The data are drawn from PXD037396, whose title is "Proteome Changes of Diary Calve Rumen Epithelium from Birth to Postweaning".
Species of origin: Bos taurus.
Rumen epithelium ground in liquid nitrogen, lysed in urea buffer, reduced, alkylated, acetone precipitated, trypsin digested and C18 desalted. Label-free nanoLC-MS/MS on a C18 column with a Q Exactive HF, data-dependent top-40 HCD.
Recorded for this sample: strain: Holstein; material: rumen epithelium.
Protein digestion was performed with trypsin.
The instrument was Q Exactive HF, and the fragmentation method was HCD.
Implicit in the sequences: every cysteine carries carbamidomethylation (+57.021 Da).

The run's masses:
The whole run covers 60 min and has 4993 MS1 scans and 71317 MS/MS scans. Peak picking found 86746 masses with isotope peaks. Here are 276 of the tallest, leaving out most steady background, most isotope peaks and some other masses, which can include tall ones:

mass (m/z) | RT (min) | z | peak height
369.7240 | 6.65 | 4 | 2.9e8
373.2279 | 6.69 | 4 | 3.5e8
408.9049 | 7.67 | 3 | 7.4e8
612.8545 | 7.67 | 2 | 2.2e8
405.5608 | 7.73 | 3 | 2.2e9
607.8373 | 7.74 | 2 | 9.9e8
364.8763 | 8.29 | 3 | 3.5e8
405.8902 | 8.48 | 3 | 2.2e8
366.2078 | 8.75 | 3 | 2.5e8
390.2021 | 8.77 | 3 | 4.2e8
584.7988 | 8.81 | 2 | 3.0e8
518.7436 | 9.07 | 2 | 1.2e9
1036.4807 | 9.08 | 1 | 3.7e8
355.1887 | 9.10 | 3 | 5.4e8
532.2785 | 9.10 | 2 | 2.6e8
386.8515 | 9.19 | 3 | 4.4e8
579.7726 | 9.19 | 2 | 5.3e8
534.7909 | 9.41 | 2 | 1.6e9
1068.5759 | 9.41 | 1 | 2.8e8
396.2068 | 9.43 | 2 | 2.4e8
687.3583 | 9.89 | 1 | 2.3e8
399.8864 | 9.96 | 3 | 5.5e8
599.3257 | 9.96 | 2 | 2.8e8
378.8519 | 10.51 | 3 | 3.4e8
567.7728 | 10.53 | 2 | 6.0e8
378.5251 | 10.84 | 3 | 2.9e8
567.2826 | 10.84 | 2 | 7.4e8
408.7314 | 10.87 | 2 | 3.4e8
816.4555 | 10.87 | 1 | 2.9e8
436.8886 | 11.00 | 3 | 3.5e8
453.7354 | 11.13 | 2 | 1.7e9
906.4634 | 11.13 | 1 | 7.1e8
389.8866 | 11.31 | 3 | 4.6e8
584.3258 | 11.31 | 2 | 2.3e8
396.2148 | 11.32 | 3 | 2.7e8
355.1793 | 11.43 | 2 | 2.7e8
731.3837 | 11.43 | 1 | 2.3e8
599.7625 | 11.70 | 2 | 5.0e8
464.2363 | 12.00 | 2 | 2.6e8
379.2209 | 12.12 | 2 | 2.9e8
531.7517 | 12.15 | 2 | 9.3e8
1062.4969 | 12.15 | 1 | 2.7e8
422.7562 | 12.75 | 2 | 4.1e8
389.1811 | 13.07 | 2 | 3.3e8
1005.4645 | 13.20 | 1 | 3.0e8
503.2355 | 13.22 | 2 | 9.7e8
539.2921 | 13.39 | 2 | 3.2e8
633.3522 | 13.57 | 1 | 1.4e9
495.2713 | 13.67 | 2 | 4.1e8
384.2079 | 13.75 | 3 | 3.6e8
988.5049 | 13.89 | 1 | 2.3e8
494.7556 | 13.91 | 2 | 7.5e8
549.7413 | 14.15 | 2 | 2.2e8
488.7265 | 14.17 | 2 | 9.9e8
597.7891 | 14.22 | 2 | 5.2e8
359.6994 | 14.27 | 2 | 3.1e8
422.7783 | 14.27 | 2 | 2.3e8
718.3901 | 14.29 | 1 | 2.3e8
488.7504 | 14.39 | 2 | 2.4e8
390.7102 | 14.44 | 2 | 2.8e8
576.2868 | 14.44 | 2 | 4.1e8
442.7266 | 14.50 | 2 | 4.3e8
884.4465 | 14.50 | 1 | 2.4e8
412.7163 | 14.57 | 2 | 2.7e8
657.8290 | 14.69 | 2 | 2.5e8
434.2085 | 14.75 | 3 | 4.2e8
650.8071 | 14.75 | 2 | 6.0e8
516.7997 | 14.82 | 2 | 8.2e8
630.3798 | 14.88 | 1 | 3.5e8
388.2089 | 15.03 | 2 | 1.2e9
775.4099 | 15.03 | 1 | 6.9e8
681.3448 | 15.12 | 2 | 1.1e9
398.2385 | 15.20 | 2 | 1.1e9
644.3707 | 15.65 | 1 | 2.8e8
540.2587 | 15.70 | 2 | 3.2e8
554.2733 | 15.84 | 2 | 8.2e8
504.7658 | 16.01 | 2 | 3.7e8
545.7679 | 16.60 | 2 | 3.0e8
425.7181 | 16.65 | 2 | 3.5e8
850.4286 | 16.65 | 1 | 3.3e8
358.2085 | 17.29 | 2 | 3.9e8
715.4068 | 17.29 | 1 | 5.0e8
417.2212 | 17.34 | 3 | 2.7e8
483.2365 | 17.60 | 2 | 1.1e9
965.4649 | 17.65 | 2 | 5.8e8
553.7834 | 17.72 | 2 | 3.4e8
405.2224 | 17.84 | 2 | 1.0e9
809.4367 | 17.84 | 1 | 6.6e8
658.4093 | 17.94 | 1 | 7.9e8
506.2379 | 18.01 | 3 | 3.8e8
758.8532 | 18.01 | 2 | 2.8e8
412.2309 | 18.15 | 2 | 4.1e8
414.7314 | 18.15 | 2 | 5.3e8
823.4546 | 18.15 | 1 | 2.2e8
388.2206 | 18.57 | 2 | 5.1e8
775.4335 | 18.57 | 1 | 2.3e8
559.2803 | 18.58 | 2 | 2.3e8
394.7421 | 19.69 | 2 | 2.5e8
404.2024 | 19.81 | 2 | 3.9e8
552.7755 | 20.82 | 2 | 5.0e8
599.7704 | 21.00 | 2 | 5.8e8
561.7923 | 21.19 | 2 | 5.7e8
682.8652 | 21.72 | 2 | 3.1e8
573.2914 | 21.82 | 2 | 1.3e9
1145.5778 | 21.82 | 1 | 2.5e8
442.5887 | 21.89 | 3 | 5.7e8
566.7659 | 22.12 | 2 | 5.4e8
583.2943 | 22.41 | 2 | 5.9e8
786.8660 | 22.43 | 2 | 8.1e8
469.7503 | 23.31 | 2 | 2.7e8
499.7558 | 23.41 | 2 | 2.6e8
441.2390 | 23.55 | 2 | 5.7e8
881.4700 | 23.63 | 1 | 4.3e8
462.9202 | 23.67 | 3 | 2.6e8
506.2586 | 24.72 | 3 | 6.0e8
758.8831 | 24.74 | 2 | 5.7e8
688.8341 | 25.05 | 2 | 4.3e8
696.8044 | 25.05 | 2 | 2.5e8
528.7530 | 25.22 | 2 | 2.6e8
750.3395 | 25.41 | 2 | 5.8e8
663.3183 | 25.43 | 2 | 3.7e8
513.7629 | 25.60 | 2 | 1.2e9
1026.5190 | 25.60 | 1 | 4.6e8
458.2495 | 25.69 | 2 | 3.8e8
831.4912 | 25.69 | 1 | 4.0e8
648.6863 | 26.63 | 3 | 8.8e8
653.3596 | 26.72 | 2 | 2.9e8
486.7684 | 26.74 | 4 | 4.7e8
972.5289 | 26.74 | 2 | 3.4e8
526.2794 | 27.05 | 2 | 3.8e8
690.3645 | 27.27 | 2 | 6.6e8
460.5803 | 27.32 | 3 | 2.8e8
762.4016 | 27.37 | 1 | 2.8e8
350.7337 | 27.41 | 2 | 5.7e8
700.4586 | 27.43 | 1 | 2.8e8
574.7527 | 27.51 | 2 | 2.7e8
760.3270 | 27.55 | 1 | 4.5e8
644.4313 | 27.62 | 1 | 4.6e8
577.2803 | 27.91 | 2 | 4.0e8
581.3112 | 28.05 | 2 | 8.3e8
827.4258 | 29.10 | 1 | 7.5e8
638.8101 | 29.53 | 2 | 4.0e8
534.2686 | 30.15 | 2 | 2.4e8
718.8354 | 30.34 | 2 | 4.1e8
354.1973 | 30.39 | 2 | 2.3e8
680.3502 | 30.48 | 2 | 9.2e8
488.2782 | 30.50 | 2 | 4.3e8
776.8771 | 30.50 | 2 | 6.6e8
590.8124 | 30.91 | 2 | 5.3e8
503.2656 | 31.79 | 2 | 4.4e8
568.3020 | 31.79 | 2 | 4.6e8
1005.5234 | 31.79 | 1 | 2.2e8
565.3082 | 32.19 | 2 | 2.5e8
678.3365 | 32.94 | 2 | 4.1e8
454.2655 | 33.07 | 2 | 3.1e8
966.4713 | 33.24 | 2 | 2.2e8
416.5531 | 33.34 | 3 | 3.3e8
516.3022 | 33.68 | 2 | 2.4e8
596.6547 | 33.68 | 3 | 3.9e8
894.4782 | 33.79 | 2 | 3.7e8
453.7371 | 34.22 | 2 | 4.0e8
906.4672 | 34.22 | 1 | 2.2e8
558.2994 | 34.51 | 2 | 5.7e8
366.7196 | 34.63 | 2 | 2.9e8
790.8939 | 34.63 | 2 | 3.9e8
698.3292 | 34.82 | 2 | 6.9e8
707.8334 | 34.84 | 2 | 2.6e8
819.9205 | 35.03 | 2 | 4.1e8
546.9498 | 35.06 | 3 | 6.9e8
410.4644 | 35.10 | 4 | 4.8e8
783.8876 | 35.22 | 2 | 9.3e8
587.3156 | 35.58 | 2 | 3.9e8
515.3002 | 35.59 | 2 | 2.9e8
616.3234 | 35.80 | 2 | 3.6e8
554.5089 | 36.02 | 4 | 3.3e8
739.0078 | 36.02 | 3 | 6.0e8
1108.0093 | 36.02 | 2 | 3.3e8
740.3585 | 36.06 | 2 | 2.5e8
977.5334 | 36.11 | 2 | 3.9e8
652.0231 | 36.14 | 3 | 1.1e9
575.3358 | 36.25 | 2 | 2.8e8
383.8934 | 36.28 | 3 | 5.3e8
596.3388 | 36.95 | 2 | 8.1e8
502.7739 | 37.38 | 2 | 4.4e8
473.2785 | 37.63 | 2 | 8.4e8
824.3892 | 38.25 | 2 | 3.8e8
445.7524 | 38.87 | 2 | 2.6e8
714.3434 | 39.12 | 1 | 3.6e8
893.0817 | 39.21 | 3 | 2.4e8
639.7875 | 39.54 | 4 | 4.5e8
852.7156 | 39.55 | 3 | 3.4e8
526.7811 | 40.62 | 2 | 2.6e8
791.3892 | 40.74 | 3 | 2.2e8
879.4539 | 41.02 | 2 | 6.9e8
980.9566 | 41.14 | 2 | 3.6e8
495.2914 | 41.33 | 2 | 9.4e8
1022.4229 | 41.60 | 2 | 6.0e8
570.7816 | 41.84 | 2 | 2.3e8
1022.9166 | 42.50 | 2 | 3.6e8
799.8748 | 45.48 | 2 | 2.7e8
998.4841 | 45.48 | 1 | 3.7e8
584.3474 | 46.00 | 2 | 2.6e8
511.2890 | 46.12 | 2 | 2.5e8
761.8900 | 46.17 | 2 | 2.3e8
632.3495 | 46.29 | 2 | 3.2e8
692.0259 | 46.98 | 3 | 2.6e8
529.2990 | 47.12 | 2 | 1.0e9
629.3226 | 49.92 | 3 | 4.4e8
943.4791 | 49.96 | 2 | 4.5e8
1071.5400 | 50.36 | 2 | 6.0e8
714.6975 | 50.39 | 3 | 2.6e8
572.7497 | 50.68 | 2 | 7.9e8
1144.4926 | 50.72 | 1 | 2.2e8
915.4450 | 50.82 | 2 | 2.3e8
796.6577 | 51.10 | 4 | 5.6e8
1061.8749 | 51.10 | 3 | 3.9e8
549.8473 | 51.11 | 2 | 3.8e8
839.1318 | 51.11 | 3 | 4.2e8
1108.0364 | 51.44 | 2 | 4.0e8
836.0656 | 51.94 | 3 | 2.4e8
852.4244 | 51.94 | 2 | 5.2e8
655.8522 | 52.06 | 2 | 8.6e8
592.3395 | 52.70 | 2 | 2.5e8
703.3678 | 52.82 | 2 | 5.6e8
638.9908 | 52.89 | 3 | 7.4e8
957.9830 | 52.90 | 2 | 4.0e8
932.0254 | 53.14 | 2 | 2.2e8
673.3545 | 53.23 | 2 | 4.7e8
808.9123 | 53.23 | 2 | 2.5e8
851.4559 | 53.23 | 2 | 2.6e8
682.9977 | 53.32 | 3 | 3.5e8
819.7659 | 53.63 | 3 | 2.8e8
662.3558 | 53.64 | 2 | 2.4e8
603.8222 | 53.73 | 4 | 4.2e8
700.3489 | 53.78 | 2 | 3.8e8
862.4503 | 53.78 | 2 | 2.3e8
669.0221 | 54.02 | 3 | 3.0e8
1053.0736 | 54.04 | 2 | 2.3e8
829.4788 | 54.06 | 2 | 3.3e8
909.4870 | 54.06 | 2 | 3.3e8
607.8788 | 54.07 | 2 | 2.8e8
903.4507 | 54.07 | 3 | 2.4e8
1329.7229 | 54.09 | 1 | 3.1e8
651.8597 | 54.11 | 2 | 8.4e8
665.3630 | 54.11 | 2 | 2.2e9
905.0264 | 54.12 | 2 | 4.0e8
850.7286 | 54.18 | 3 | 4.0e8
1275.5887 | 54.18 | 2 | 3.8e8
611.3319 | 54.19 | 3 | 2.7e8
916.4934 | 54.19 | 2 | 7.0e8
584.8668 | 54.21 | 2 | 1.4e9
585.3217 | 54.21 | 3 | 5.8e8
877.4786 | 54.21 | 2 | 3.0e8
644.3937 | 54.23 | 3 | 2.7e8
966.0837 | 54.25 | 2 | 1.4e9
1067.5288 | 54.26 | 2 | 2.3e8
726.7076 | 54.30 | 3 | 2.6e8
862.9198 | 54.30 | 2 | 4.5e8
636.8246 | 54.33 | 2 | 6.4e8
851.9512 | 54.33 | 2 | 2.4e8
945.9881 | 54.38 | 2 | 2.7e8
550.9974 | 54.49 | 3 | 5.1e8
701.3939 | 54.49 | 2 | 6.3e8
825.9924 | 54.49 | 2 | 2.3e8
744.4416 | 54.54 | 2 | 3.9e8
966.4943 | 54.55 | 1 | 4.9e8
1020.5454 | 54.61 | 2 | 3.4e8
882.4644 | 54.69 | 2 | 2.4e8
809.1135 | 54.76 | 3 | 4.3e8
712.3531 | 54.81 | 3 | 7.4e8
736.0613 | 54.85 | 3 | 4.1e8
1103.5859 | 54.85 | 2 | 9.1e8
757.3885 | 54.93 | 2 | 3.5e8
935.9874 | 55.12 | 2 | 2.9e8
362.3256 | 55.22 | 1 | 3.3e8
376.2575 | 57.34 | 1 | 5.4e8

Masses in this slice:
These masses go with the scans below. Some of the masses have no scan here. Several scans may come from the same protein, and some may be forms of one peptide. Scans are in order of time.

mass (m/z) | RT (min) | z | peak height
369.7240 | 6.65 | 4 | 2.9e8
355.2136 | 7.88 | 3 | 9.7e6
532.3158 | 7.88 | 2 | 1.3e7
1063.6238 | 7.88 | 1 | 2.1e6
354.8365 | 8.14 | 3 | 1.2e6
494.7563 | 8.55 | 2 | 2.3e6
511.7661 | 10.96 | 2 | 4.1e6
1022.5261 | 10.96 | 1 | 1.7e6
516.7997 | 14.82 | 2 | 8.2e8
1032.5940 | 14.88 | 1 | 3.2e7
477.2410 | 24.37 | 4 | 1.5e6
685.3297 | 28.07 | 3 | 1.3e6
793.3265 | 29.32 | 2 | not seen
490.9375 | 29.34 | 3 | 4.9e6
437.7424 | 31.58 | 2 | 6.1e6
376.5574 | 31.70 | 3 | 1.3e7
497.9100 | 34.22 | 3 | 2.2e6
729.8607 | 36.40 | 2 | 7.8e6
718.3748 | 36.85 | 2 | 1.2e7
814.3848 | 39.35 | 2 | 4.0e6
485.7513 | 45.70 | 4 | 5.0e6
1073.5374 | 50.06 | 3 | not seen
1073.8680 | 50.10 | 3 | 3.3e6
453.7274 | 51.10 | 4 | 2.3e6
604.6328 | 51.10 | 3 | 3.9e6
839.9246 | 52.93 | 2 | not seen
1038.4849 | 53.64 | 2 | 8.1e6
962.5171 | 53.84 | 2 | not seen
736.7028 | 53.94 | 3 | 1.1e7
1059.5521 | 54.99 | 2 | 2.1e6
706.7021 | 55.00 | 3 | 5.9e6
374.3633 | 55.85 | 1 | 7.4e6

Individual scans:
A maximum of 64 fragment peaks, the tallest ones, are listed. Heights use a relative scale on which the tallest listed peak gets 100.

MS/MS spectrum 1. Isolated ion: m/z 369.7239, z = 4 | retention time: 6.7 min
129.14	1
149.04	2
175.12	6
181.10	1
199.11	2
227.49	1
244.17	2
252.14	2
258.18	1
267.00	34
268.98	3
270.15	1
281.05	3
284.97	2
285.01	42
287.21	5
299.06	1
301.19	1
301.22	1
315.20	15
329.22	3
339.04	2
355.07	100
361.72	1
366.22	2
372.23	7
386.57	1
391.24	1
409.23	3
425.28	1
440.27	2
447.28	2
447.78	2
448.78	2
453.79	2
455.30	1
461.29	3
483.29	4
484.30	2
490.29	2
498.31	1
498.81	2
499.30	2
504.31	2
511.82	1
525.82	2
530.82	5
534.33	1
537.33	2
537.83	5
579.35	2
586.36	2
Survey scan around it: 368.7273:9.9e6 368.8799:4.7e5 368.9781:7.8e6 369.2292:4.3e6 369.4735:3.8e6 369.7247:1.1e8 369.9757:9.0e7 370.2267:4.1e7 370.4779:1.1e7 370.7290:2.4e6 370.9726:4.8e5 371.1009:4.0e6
Proposed peptide: K[Trimethyl]SAPATGGVKKPHR
Est. probability: 40%
Next best: none close
Peak labels:
175.12: y1
258.18: b2
301.22: a3
329.22: b3
409.23: y3
490.29: y9++
525.82: y10++
534.33: b11++
537.33: y4

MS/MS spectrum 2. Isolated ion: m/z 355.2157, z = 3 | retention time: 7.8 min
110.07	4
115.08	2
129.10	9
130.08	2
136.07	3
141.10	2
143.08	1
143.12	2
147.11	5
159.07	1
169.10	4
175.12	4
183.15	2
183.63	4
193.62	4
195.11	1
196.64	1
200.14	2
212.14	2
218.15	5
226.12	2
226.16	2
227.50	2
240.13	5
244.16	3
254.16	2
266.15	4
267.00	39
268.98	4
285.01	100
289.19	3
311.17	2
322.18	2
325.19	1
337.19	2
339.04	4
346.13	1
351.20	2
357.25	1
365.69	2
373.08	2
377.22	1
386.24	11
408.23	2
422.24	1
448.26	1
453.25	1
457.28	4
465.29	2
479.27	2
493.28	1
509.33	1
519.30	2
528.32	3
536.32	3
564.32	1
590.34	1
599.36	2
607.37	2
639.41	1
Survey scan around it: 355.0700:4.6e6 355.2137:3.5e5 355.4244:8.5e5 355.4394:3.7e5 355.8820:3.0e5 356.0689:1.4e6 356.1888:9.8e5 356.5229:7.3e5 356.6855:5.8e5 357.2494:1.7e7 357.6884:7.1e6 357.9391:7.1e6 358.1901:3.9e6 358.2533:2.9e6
Proposed peptide: AKPPAAAAPAAK
Est. probability: 99%
Next best: none close
Peak labels:
130.08: y1-NH3
147.11: y1
193.62: y4++
200.14: b2
218.15: y2
289.19: y3
377.22: b4-NH3
386.24: y4
448.26: b5-NH3
457.28: y5
465.29: b5
519.30: b6-NH3
528.32: y6
536.32: b6

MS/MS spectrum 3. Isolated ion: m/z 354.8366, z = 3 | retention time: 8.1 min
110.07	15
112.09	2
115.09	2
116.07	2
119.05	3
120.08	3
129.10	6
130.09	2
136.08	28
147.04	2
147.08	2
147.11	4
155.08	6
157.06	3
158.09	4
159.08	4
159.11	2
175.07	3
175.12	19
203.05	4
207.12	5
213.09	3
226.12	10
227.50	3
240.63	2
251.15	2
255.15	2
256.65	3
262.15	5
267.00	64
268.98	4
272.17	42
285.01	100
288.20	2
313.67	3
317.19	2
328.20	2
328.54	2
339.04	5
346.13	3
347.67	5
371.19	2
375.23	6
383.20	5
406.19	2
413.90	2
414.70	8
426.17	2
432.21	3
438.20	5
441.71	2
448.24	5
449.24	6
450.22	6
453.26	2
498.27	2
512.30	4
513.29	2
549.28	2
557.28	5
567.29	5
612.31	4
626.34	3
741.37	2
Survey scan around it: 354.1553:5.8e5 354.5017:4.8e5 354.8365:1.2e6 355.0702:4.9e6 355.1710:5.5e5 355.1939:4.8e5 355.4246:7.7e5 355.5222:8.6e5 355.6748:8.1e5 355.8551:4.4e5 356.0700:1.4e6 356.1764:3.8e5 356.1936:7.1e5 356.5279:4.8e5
Proposed peptide: YASDNHLSR
Est. probability: 99%
Next best: none close
Peak labels:
110.07: Imm-H
112.09: Imm-R-NH3
136.08: Imm-Y
158.09: y1-NH3
175.12: y1
207.12: a2
256.65: y4++
262.15: y2
313.67: y5++
371.19: y6++
375.23: y3
406.19: y7-NH3++
414.70: y7++
441.71: y8-NH3++
450.22: y8++
512.30: y4
626.34: y5
741.37: y6

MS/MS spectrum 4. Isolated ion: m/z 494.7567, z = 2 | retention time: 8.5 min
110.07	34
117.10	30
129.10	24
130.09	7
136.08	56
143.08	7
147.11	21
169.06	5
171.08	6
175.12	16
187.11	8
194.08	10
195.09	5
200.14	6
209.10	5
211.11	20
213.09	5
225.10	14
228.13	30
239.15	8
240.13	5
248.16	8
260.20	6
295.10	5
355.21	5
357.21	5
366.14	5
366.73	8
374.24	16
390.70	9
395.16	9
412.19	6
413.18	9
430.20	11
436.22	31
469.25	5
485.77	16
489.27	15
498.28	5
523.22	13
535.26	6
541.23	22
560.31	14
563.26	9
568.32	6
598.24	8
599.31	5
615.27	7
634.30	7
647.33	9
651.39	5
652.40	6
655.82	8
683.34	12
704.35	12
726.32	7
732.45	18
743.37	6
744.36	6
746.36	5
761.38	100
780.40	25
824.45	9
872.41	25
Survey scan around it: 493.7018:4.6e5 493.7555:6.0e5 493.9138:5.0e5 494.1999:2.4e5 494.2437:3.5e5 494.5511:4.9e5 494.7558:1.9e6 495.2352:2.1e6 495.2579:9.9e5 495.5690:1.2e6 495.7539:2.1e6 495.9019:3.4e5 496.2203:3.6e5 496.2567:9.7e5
Proposed peptide: VQGGSADNLK
Est. probability: 99%
Next best: none close
Peak labels:
129.10: y1-H2O
130.09: y1-NH3
147.11: y1
200.14: a2
211.11: b2-NH3
228.13: b2
260.20: y2
357.21: y3-NH3
374.24: y3
436.22: y9-H2O++
489.27: y4
560.31: y5
598.24: b7-NH3
615.27: b7
647.33: y6
704.35: y7
743.37: y8-H2O
744.36: y8-NH3
761.38: y8
872.41: y9-NH3

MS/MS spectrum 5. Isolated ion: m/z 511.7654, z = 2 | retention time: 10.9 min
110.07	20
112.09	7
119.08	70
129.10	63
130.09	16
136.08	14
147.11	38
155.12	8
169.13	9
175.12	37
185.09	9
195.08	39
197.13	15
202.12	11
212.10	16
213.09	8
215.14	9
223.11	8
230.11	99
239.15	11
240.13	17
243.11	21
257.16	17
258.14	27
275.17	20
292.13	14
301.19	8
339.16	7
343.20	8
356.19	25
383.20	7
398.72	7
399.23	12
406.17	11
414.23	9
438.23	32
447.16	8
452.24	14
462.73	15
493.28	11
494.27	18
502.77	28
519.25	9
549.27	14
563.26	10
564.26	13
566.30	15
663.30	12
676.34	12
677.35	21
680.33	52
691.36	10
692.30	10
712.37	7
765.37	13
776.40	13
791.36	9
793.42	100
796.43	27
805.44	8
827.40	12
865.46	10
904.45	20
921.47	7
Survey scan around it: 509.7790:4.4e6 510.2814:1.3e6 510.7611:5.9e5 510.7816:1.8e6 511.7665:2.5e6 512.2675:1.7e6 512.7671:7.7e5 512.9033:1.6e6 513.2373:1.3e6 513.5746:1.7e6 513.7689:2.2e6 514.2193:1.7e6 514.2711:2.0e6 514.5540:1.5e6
Proposed peptide: TQLNQYQK
Est. probability: 99%
Next best: none close
Peak labels:
129.10: y1-H2O
130.09: y1-NH3
136.08: Imm-Y
147.11: y1
202.12: a2
212.10: b2-H2O
213.09: b2-NH3
230.11: b2
243.11: int NQ
257.16: y2-H2O
258.14: y2-NH3
275.17: y2
292.13: int QY
343.20: b3
356.19: int QLN
406.17: int NQY
438.23: y3
519.25: int LNQY
549.27: y4-NH3
566.30: y4
663.30: y5-NH3
680.33: y5
776.40: y6-NH3
793.42: y6
904.45: y7-NH3
921.47: y7

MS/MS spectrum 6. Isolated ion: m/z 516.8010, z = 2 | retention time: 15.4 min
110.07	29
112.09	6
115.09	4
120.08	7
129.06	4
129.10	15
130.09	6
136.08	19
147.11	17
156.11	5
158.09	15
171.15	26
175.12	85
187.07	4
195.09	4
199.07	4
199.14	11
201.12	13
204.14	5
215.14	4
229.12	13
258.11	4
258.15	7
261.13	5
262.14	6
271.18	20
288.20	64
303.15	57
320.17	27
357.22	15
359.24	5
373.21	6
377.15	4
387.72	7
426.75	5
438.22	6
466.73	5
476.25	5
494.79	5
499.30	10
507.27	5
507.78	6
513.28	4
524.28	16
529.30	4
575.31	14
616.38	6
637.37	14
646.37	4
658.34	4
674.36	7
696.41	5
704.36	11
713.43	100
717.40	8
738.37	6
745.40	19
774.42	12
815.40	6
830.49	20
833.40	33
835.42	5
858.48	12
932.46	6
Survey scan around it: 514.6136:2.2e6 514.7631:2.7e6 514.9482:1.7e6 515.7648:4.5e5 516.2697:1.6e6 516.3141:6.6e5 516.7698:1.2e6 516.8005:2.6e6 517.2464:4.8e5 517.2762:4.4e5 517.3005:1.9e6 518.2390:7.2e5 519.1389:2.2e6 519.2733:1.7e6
Proposed peptide: YRPGTVALR
Est. probability: 95%
Next best: none close
Peak labels:
112.09: Imm-R-NH3
136.08: Imm-Y
158.09: y1-NH3
175.12: y1
201.12: int TV
258.15: int GTV
271.18: y2-NH3
288.20: y2
303.15: b2-NH3
320.17: b2
357.22: y7++
359.24: y3
373.21: b7++
426.75: y8-NH3++
616.38: y6
646.37: a6
674.36: b6
696.41: y7-NH3
713.43: y7
717.40: a7
745.40: b7
830.49: a8
858.48: b8

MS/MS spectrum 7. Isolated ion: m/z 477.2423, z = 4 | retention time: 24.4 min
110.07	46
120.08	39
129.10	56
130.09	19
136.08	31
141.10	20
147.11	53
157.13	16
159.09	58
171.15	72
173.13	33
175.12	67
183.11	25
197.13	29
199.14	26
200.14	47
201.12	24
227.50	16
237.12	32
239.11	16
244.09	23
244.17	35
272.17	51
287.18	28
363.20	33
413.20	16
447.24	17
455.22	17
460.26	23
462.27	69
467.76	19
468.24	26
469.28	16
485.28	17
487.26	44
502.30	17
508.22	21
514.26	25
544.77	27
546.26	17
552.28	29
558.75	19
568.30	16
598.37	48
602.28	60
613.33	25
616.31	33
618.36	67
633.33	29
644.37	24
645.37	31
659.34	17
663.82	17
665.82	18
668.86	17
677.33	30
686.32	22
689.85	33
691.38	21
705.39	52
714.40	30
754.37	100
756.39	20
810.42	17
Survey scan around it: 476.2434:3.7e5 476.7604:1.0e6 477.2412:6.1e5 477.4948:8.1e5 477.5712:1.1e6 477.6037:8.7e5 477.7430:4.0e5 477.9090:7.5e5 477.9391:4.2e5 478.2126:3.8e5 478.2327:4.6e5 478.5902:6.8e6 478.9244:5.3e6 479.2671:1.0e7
Proposed peptide: LNNWFQHRPPGASPER
Est. probability: 90%
Next best: none close
Peak labels:
110.07: Imm-H
120.08: Imm-F
159.09: Imm-W
175.12: y1
200.14: a2
552.28: y10++
616.31: y6
665.82: b11-NH3++
689.85: y12++
810.42: y8

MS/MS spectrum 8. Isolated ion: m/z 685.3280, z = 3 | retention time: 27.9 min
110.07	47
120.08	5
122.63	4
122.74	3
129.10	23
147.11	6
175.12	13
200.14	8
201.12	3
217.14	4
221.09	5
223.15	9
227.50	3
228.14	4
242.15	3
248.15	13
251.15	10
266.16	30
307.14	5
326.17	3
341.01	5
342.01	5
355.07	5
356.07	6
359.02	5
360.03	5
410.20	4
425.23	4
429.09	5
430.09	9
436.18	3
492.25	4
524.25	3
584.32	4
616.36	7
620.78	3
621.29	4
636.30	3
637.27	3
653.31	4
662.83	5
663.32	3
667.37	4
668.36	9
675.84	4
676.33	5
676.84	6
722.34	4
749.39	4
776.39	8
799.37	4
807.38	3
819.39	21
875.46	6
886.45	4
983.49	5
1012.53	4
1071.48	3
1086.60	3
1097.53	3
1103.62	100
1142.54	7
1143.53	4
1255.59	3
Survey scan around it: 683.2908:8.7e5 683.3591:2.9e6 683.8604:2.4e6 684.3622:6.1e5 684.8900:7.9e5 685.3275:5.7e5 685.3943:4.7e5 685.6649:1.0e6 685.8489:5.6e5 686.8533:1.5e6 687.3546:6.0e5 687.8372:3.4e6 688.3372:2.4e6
Proposed peptide: HLQDGTFASNPHLESLCK
Est. probability: 99%
Next best: none close
Peak labels:
110.07: Imm-H
120.08: Imm-F
129.10: y1-H2O
147.11: y1
223.15: a2
251.15: b2
307.14: y2
492.25: y8++
636.30: y5
653.31: b12++
749.39: y6
799.37: b7
886.45: y7
983.49: y8
1071.48: b10
1097.53: y9
1255.59: y11

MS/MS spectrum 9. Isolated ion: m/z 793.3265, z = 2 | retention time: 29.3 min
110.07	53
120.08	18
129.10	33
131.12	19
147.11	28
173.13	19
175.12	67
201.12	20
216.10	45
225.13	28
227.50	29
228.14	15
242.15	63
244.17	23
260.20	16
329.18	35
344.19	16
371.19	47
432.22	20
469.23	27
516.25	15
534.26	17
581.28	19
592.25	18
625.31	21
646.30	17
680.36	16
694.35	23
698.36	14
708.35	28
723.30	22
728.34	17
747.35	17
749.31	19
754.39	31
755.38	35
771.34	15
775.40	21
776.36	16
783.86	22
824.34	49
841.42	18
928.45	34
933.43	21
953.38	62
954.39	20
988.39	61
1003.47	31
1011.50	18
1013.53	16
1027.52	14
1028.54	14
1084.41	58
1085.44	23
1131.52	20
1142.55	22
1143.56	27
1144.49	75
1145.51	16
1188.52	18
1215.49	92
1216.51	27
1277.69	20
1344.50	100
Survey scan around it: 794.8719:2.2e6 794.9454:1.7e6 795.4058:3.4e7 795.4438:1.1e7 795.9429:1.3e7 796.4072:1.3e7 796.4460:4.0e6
Proposed peptide: LQEMMETMCQER
Est. probability: 99%
Next best: none close
Peak labels:
175.12: y1
225.13: b2-NH3
242.15: b2
371.19: b3
432.22: y3
592.25: y4
723.30: y5
824.34: y6
953.38: y7
1084.41: y8
1344.50: y10

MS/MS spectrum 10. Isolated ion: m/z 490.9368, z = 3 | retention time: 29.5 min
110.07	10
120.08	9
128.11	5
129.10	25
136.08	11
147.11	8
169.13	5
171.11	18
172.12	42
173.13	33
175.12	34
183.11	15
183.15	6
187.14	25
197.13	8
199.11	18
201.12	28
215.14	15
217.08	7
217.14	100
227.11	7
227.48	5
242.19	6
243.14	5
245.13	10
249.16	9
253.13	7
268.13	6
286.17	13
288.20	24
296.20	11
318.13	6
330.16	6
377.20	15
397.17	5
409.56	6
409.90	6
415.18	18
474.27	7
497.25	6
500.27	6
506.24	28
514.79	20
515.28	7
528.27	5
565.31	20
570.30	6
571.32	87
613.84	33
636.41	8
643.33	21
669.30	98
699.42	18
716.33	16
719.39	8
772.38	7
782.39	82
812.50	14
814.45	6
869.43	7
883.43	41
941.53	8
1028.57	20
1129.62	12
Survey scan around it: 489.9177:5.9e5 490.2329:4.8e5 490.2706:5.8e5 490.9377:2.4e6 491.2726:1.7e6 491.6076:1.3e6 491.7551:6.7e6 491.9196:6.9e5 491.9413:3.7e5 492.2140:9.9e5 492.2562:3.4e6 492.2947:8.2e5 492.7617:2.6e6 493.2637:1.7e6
Proposed peptide: MIPTSELKPGELR
Est. probability: 99%
Next best: none close
Peak labels:
175.12: y1
217.14: a2
245.13: b2
288.20: y2
318.13: int TSE
330.16: int SEL
409.56: y11+++
409.90: y11+++ isotope
415.18: int PTSE
474.27: y4
514.79: y9++
565.31: y10++
571.32: y5
613.84: y11++
699.42: y6
812.50: y7
941.53: y8
1028.57: y9
1129.62: y10

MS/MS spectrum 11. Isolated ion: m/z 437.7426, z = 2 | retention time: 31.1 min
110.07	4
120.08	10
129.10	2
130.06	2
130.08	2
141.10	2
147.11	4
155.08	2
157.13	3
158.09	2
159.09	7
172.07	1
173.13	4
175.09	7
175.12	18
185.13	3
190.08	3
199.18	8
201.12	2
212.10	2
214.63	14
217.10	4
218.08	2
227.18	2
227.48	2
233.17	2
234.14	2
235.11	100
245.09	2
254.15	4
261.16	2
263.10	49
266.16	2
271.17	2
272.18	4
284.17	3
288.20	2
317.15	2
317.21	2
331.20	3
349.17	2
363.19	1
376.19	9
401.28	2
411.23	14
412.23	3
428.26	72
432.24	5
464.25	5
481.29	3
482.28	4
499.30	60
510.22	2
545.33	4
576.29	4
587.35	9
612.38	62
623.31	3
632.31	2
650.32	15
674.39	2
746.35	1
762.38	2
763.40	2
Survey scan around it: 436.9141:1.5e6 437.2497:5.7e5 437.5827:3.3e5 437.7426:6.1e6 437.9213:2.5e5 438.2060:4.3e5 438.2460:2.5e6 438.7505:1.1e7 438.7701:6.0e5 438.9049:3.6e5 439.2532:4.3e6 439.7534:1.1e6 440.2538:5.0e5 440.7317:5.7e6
Proposed peptide: DFLAPGVR
Est. probability: 99%
Next best: none close
Peak labels:
120.08: Imm-F
155.08: int PG
157.13: int LA-CO
158.09: y1-NH3
175.12: y1
185.13: int LA
214.63: y4++
233.17: int FL-CO
235.11: a2
245.09: b2-H2O
254.15: int PGV
261.16: int FL
263.10: b2
376.19: b3
411.23: y4-NH3
428.26: y4
482.28: y5-NH3
499.30: y5
612.38: y6

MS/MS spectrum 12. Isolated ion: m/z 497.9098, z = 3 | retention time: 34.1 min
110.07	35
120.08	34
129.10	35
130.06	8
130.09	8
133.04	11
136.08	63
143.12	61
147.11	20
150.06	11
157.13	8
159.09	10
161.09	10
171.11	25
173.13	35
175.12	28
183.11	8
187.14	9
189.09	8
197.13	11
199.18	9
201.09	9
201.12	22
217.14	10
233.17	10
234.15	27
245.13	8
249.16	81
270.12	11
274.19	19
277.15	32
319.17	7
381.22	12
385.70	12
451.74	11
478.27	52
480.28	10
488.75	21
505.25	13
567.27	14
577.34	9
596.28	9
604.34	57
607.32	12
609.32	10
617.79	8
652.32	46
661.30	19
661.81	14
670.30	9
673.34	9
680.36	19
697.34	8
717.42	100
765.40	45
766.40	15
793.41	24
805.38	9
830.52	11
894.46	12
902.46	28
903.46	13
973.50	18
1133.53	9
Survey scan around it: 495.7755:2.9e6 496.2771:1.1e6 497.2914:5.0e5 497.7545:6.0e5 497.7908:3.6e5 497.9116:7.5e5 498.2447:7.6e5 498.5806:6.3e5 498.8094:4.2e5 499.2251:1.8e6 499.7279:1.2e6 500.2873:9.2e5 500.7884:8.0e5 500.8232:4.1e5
Proposed peptide: AVSTCAHLFWSGR
Est. probability: 99%
Next best: none close
Peak labels:
110.07: Imm-H
120.08: Imm-F
133.04: Imm-C(cam)
143.12: a2
159.09: Imm-W
171.11: b2
175.12: y1
319.17: y3
451.74: y7++
505.25: y4
567.27: y9++
617.79: y10++
652.32: y5
661.30: y11++
765.40: y6
902.46: y7
973.50: y8
1133.53: y9

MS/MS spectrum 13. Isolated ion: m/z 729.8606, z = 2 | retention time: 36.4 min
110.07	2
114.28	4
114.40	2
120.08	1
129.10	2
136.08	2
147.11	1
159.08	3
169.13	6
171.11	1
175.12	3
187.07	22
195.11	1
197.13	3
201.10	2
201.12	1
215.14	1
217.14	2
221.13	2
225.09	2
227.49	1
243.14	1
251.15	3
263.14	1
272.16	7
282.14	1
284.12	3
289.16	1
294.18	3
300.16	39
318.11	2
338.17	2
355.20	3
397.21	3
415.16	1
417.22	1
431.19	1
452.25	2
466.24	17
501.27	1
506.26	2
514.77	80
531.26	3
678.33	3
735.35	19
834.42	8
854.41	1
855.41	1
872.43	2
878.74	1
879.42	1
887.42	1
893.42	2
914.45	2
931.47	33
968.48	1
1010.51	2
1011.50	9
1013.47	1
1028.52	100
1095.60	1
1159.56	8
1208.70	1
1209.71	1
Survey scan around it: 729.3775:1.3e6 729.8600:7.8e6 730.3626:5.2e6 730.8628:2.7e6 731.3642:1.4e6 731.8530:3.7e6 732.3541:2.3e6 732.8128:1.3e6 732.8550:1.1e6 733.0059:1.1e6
Proposed peptide: GEIMPPVGFNQNR
Est. probability: 99%
Next best: none close
Peak labels:
120.08: Imm-F
159.08: a2
169.13: int PV-CO
175.12: y1
187.07: b2
195.11: int PP
197.13: int PV
215.14: int EI-CO
243.14: int EI
272.16: a3
282.14: b3-H2O
289.16: y2
294.18: int PPV
300.16: b3
417.22: y3
431.19: b4
466.24: y8++
506.26: y9-NH3++
514.77: y9++
531.26: y4
678.33: y5
735.35: y6
834.42: y7
914.45: y8-NH3
931.47: y8
1011.50: y9-NH3
1028.52: y9
1159.56: y10

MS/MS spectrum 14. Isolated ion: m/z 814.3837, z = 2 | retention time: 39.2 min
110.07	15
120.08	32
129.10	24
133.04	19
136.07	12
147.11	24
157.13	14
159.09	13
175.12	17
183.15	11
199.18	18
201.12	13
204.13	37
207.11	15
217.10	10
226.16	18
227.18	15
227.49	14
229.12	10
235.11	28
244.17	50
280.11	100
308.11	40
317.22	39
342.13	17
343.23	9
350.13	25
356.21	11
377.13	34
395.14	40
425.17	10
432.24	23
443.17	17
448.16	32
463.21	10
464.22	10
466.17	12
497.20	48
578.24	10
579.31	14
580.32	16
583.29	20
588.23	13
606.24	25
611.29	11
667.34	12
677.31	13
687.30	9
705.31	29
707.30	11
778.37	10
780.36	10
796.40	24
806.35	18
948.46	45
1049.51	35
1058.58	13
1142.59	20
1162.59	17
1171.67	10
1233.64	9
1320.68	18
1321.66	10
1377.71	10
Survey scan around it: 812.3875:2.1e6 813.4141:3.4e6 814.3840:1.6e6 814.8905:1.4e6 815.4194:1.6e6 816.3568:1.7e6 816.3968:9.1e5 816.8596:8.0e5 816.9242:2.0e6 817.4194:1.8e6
Proposed peptide: CFSALTPDETYVPK
Est. probability: 99%
Next best: none close
Peak labels:
120.08: Imm-F
129.10: y1-H2O
133.04: a1
136.07: Imm-Y
147.11: y1
207.11: int FS-CO
217.10: int FS-H2O
226.16: y2-H2O
235.11: int FS
244.17: y2
280.11: a2
308.11: b2
342.13: int PDE
343.23: y3
377.13: b3-H2O
395.14: b3
448.16: b4-H2O
466.17: b4
606.24: int PDETY
705.31: int PDETYV
948.46: y8
1049.51: y9
1162.59: y10
1233.64: y11

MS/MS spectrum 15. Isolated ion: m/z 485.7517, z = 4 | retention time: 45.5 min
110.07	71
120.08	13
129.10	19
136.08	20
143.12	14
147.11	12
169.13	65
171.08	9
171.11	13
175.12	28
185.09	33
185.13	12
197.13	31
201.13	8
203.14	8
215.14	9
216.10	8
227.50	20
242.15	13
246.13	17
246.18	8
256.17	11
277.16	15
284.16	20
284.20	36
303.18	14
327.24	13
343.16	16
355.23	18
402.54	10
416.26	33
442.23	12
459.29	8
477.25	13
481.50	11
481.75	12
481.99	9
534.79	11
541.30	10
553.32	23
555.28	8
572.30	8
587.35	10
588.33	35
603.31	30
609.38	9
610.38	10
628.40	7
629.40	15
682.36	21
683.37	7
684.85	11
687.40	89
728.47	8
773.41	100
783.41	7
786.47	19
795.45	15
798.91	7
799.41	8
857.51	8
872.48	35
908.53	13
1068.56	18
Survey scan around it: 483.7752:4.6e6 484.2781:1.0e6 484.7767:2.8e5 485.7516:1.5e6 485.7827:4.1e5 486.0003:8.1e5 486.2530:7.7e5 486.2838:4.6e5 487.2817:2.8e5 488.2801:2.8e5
Proposed peptide: KNTDLYHCLLEHLQR
Est. probability: 99%
Next best: none close
Peak labels:
110.07: Imm-H
136.08: Imm-Y
175.12: y1
277.16: y4++
303.18: y2
402.54: y9+++
416.26: y3
481.50: precursor-NH3++++
481.75: precursor-NH3++++ isotope
534.79: y8++
553.32: y4
555.28: b5-NH3
572.30: b5
603.31: y9++
682.36: y5
684.85: y10++
795.45: y6
798.91: y12++
799.41: y12++ isotope
908.53: y7
1068.56: y8

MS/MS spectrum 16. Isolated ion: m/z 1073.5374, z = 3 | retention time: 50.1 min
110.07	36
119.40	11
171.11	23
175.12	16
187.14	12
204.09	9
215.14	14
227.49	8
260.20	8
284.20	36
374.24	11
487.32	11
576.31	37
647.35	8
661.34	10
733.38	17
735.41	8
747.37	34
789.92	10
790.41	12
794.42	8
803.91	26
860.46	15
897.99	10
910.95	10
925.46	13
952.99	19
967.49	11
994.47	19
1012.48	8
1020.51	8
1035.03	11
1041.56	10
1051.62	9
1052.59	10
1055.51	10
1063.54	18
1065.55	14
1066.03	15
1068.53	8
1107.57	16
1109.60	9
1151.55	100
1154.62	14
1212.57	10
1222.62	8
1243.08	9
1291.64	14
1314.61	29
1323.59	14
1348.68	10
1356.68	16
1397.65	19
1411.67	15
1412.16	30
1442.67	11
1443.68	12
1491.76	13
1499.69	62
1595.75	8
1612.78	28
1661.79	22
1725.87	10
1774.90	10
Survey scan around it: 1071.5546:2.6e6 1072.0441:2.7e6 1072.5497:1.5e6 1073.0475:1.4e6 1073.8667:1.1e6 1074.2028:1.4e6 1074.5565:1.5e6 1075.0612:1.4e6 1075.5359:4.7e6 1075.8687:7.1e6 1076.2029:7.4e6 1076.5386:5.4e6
Proposed peptide: VALLGGSHGGFLSCHLIGQYPETYGACVVR
Est. probability: 99%
Next best: none close
Peak labels:
110.07: Imm-H
171.11: b2
175.12: y1
284.20: b3
661.34: y6
735.41: b8
747.37: b15++
803.91: b16++
860.46: b17++
925.46: y8
952.99: b19++
1055.51: y18++
1109.60: b12
1151.55: y10
1314.61: y11
1356.68: b14
1411.67: y26++
1412.16: y26++ isotope
1442.67: y12
1443.68: y12 isotope
1499.69: y13
1595.75: y14-NH3
1612.78: y14
1725.87: y15
Another precursor seems to contribute: YAACNAVGQMATDFAPGFQK (2+), giving y5 576.31, y6 647.35, y7 794.42, y11 1212.57, y13 1397.65

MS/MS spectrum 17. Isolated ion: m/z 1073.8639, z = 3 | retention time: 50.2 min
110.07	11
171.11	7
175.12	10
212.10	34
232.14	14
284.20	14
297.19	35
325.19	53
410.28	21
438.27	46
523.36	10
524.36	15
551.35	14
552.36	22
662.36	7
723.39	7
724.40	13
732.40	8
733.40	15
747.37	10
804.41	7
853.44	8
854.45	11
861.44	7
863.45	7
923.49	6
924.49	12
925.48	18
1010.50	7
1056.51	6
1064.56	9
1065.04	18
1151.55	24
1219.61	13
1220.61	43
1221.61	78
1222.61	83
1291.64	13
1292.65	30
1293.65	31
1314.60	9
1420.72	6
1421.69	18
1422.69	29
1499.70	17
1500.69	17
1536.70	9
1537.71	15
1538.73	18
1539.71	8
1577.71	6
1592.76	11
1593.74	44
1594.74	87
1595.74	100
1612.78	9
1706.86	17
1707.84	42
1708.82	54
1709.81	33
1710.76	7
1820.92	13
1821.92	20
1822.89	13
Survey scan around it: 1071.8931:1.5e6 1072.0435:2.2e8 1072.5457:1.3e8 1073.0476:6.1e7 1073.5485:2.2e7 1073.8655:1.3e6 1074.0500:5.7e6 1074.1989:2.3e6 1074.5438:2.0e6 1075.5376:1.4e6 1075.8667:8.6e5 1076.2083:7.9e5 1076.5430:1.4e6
Proposed peptide: VALLGGSHGGFLSCHLIGQYPETYGACVVR isolated at M+1
Est. probability: 70%
Next best: none close
Peak labels:
110.07: Imm-H
171.11: b2
175.12: y1
284.20: b3
747.37: b15++
1151.55: y10
1314.60: y11
1499.70: y13
1500.69: y13 isotope
1595.74: y14-NH3
1612.78: y14
1707.84: y15-H2O
1708.82: y15-NH3

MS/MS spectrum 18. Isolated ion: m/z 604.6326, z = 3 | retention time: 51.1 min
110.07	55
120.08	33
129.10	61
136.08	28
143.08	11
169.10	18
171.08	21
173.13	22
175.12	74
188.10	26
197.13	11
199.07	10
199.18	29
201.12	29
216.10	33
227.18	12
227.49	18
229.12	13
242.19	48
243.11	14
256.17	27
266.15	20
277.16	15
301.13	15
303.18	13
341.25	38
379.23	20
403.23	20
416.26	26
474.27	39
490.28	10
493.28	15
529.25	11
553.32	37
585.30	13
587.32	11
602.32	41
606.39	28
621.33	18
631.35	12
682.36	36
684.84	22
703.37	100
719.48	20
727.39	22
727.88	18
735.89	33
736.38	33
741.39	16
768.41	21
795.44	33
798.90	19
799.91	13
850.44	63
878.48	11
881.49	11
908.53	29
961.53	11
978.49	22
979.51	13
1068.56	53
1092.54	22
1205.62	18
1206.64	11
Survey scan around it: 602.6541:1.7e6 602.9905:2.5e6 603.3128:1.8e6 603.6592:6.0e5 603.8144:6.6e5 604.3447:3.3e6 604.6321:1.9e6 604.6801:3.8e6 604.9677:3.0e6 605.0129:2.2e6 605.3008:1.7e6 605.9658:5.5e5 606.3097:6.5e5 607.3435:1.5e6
Against scan 15, the neutral mass is about 128.10 Da lighter. The peaks in common include scan 15's y4, y4++, y5, y6, y7, y8, y10++ and y12++.
Proposed peptide: NTDLYHCLLEHLQR
Est. probability: 99%
Next best: none close
Peak labels:
110.07: Imm-H
136.08: Imm-Y
175.12: y1
188.10: a2
199.07: b2-NH3
216.10: b2
277.16: y4++
303.18: y2
416.26: y3
553.32: y4
682.36: y5
684.84: y10++
741.39: y11++
795.44: y6
798.90: y12++
908.53: y7
1068.56: y8
1205.62: y9
Another precursor seems to contribute: LKVPPAINQFTQALDR (3+), giving b2 242.19, b3 341.25, y3 403.23, y4 474.27, y5 602.32, b6 606.39, y6 703.37, b7 719.48, y7 850.44, y8 978.49, y9 1092.54

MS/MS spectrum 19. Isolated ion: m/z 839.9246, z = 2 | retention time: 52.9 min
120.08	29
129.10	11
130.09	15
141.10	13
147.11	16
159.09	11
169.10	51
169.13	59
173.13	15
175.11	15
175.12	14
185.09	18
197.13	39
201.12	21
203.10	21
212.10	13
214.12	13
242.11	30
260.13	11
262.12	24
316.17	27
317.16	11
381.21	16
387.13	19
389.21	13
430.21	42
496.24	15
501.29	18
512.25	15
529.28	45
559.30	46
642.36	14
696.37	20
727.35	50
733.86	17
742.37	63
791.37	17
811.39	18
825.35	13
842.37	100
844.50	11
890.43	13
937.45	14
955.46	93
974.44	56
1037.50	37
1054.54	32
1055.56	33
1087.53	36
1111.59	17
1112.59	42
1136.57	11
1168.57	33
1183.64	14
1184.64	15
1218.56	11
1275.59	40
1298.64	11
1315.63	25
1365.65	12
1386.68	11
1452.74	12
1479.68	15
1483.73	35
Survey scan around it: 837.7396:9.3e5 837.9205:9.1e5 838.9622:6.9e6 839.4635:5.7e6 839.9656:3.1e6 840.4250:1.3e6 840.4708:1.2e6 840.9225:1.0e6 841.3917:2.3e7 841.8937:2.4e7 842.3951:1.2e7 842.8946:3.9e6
Proposed peptide: LTVNDVFVTEEWAR
Est. probability: 90%
Next best: none close
Peak labels:
120.08: Imm-F
159.09: Imm-W
175.12: y1
197.13: b2-H2O
791.37: y6
890.43: y7
1037.50: y8
1136.57: y9
1365.65: y11

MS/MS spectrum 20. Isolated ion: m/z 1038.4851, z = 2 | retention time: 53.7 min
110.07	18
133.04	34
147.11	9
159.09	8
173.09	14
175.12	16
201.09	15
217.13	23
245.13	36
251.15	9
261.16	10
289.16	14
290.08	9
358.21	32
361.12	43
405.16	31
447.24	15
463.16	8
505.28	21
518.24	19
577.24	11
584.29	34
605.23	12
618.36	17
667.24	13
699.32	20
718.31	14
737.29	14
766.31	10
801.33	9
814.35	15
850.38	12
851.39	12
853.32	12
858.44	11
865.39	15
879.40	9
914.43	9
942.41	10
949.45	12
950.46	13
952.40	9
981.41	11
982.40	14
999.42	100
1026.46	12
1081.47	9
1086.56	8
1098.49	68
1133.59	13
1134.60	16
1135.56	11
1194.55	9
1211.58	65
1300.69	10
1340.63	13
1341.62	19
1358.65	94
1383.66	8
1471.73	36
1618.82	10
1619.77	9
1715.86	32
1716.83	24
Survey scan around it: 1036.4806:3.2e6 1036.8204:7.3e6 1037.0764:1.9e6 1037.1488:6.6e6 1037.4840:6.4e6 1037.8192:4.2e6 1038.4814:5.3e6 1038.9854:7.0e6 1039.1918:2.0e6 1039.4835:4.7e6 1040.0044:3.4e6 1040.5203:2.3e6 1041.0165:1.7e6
Proposed peptide: AECPFLFLVGQDDHNWK
Est. probability: 99%
Next best: none close
Peak labels:
110.07: Imm-H
133.04: Imm-C(cam)
147.11: y1
159.09: Imm-W
173.09: a2
201.09: b2
217.13: int PF-CO
245.13: int PF
261.16: int FL
290.08: int EC
358.21: int PFL
361.12: b3
405.16: int CPF
447.24: y3
505.28: int PFLF
518.24: int CPFL
577.24: a5
584.29: y4
605.23: b5
618.36: int PFLFL
699.32: y5
718.31: b6
814.35: y6
858.44: y14++
865.39: b7
942.41: y7
981.41: y8-H2O
982.40: y8-NH3
999.42: y8
1081.47: y9-NH3
1098.49: y9
1194.55: y10-NH3
1211.58: y10
1340.63: y11-H2O
1341.62: y11-NH3
1358.65: y11
1471.73: y12
1715.86: y14

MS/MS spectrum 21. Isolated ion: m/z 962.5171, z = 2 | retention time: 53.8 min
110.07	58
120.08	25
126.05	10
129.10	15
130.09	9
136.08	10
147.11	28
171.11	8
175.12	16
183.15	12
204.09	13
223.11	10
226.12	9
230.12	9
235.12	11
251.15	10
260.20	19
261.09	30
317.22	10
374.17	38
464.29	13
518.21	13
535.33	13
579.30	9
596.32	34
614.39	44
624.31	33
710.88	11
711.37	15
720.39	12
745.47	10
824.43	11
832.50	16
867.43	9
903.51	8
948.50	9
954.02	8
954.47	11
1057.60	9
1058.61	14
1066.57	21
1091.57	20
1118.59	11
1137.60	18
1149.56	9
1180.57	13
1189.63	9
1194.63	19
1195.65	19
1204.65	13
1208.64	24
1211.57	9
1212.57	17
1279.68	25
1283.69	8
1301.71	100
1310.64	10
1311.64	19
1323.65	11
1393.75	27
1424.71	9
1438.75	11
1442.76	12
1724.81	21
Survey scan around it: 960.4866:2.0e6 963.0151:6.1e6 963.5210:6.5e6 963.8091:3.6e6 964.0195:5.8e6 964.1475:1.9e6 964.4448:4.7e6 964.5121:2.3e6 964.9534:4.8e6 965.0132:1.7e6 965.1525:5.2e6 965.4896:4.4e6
Proposed peptide: VSSEDVLHSWAVPSLGLK
Est. probability: 90%
Next best: none close
Peak labels:
110.07: Imm-H
129.10: y1-H2O
130.09: y1-NH3
147.11: y1
260.20: y2
317.22: y3
518.21: b5
614.39: y6
867.43: b8
1057.60: y10
1211.57: b11
1310.64: b12

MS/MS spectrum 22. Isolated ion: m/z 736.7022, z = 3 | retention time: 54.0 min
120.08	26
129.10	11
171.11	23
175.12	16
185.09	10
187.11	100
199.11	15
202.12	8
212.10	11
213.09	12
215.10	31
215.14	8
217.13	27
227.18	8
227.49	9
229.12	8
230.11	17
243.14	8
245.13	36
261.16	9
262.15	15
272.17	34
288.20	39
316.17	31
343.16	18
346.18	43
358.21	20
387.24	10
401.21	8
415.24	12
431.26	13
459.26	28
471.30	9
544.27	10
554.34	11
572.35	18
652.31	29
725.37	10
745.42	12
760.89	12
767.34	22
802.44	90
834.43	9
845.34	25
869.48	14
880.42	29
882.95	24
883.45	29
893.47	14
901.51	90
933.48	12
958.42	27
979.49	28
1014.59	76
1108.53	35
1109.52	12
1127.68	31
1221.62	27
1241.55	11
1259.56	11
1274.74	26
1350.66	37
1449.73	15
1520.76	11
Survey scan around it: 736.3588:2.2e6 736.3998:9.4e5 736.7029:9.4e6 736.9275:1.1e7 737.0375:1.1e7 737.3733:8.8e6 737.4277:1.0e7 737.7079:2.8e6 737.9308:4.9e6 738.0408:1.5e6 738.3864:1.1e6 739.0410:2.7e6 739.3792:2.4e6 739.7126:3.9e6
Proposed peptide: DVQTPFAVELEVLDNHEPR
Est. probability: 99%
Next best: none close
Peak labels:
120.08: Imm-F
175.12: y1
187.11: a2
215.10: b2
272.17: y2
316.17: int PFA
343.16: b3
401.21: y3
415.24: int PFAV
544.27: int PFAVE
652.31: y5
725.37: y12++
760.89: y13++
767.34: y6
834.43: y14++
880.42: y7
882.95: y15++
883.45: y15++ isotope
933.48: y16++
979.49: y8
1108.53: y9
1221.62: y10
1350.66: y11
1449.73: y12
1520.76: y13
Another precursor seems to contribute: TPFLLVGTQIDLR (2+), giving b2 199.11, y2 288.20, b3 346.18, b4 459.26, y6 745.42, y7 802.44, y8 901.51, y9 1014.59, y10 1127.68, y11 1274.74

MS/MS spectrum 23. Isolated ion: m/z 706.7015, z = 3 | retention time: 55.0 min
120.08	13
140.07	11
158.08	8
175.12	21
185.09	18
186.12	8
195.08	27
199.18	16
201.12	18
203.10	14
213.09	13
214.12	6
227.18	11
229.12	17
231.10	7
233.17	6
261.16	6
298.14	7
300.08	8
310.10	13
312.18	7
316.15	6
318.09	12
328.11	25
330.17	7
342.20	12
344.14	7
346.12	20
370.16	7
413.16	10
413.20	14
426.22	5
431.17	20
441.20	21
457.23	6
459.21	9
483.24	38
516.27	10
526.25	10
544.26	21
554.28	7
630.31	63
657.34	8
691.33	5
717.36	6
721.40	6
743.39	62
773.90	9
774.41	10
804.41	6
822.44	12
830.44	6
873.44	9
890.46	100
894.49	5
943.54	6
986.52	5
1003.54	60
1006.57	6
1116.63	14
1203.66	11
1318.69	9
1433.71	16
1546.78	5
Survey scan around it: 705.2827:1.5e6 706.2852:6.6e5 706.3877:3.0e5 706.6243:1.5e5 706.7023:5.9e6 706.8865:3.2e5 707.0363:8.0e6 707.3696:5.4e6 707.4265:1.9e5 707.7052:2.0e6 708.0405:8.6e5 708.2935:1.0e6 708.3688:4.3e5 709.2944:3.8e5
Proposed peptide: ETDLLLDDSLLFLFGNHR
Est. probability: 99%
Next best: none close
Peak labels:
120.08: Imm-F
175.12: y1
199.18: int LL-CO
201.12: int SL
203.10: a2
213.09: b2-H2O
227.18: int LL
229.12: int DL
231.10: b2
233.17: int LF-CO
261.16: int LF
298.14: int DSL-H2O
300.08: int DDS-H2O
312.18: y2
316.15: int DSL
318.09: int DDS
328.11: b3-H2O
330.17: int TDL
342.20: int DLL
344.14: int LDD
346.12: b3
426.22: y3
441.20: b4-H2O
457.23: int LLDD
459.21: b4
483.24: y4
554.28: b5-H2O
630.31: y5
717.36: y12++
743.39: y6
773.90: y13++
774.41: y13++ isotope
830.44: y14++
873.44: y7-NH3
890.46: y7
986.52: y8-NH3
1003.54: y8
1116.63: y9
1203.66: y10
1318.69: y11
1433.71: y12
1546.78: y13

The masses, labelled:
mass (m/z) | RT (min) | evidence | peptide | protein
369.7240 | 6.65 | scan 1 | K[Trimethyl]SAPATGGVKKPHR (only a guess) | Histone H3.1 (P68432), if the peptide is right
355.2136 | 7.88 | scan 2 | AKPPAAAAPAAK | RPL29
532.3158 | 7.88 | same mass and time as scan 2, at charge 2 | AKPPAAAAPAAK | RPL29
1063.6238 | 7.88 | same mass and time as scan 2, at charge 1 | AKPPAAAAPAAK | RPL29
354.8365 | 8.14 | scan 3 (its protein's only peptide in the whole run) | YASDNHLSR | TM4SF1 (rests on one peptide)
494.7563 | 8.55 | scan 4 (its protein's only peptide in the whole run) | VQGGSADNLK | C18H19orf33 (rests on one peptide)
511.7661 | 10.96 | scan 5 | TQLNQYQK | POF1B
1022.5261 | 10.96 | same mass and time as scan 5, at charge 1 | TQLNQYQK | POF1B
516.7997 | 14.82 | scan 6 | YRPGTVALR | Histone H3.1 (P68432) (or a close relative)
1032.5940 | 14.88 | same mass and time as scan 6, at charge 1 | YRPGTVALR | Histone H3.1 (P68432) (or a close relative)
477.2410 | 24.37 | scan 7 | LNNWFQHRPPGASPER | MOGS
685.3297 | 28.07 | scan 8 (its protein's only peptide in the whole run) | HLQDGTFASNPHLESLCK | NUP85 (rests on one peptide)
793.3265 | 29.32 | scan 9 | LQEMMETMCQER | OSGEP
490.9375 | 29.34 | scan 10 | MIPTSELKPGELR | MT-CO2
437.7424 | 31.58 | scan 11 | DFLAPGVR | ACOT2
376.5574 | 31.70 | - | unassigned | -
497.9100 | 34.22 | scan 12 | AVSTCAHLFWSGR | VPS35
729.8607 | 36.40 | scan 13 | GEIMPPVGFNQNR | ACOT2
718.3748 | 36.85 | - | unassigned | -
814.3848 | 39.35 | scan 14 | CFSALTPDETYVPK | ALB
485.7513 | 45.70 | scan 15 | KNTDLYHCLLEHLQR | POF1B
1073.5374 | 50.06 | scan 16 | VALLGGSHGGFLSCHLIGQYPETYGACVVR | APEH
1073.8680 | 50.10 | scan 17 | VALLGGSHGGFLSCHLIGQYPETYGACVVR isolated at M+1 (uncertain) | APEH, if the peptide is right
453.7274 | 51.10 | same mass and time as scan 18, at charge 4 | NTDLYHCLLEHLQR | POF1B
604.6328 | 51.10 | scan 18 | NTDLYHCLLEHLQR | POF1B
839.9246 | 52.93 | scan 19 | LTVNDVFVTEEWAR | PRDX5
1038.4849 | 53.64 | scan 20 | AECPFLFLVGQDDHNWK | ACOT2
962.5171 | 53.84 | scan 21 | VSSEDVLHSWAVPSLGLK | MT-CO2
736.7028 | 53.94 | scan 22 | DVQTPFAVELEVLDNHEPR | ACOT2
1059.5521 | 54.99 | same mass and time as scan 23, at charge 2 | ETDLLLDDSLLFLFGNHR | PRDX5
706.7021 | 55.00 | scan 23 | ETDLLLDDSLLFLFGNHR | PRDX5
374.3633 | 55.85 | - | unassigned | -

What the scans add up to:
- Scans 5, 15 and 18: 3 peptides of POF1B actin binding protein (POF1B, G3X748). These scans cover residues 268-282 and 481-488 of its 590 residues.
- Scans 10 and 21: 2 peptides of Cytochrome c oxidase subunit 2 (MT-CO2, P68530). These scans cover residues 122-134 and 154-171 of its 227 residues.
- Scans 11, 13, 20 and 22: 4 peptides of ACOT2 protein (ACOT2, A6QQA9). These scans cover residues 140-158, 171-178, 312-324 and 357-373 of its 464 residues.
- Scans 19 and 23: 2 peptides of Peroxiredoxin-5, mitochondrial (PRDX5, Q9BGI1). These scans cover residues 131-144 and 165-182 of its 219 residues.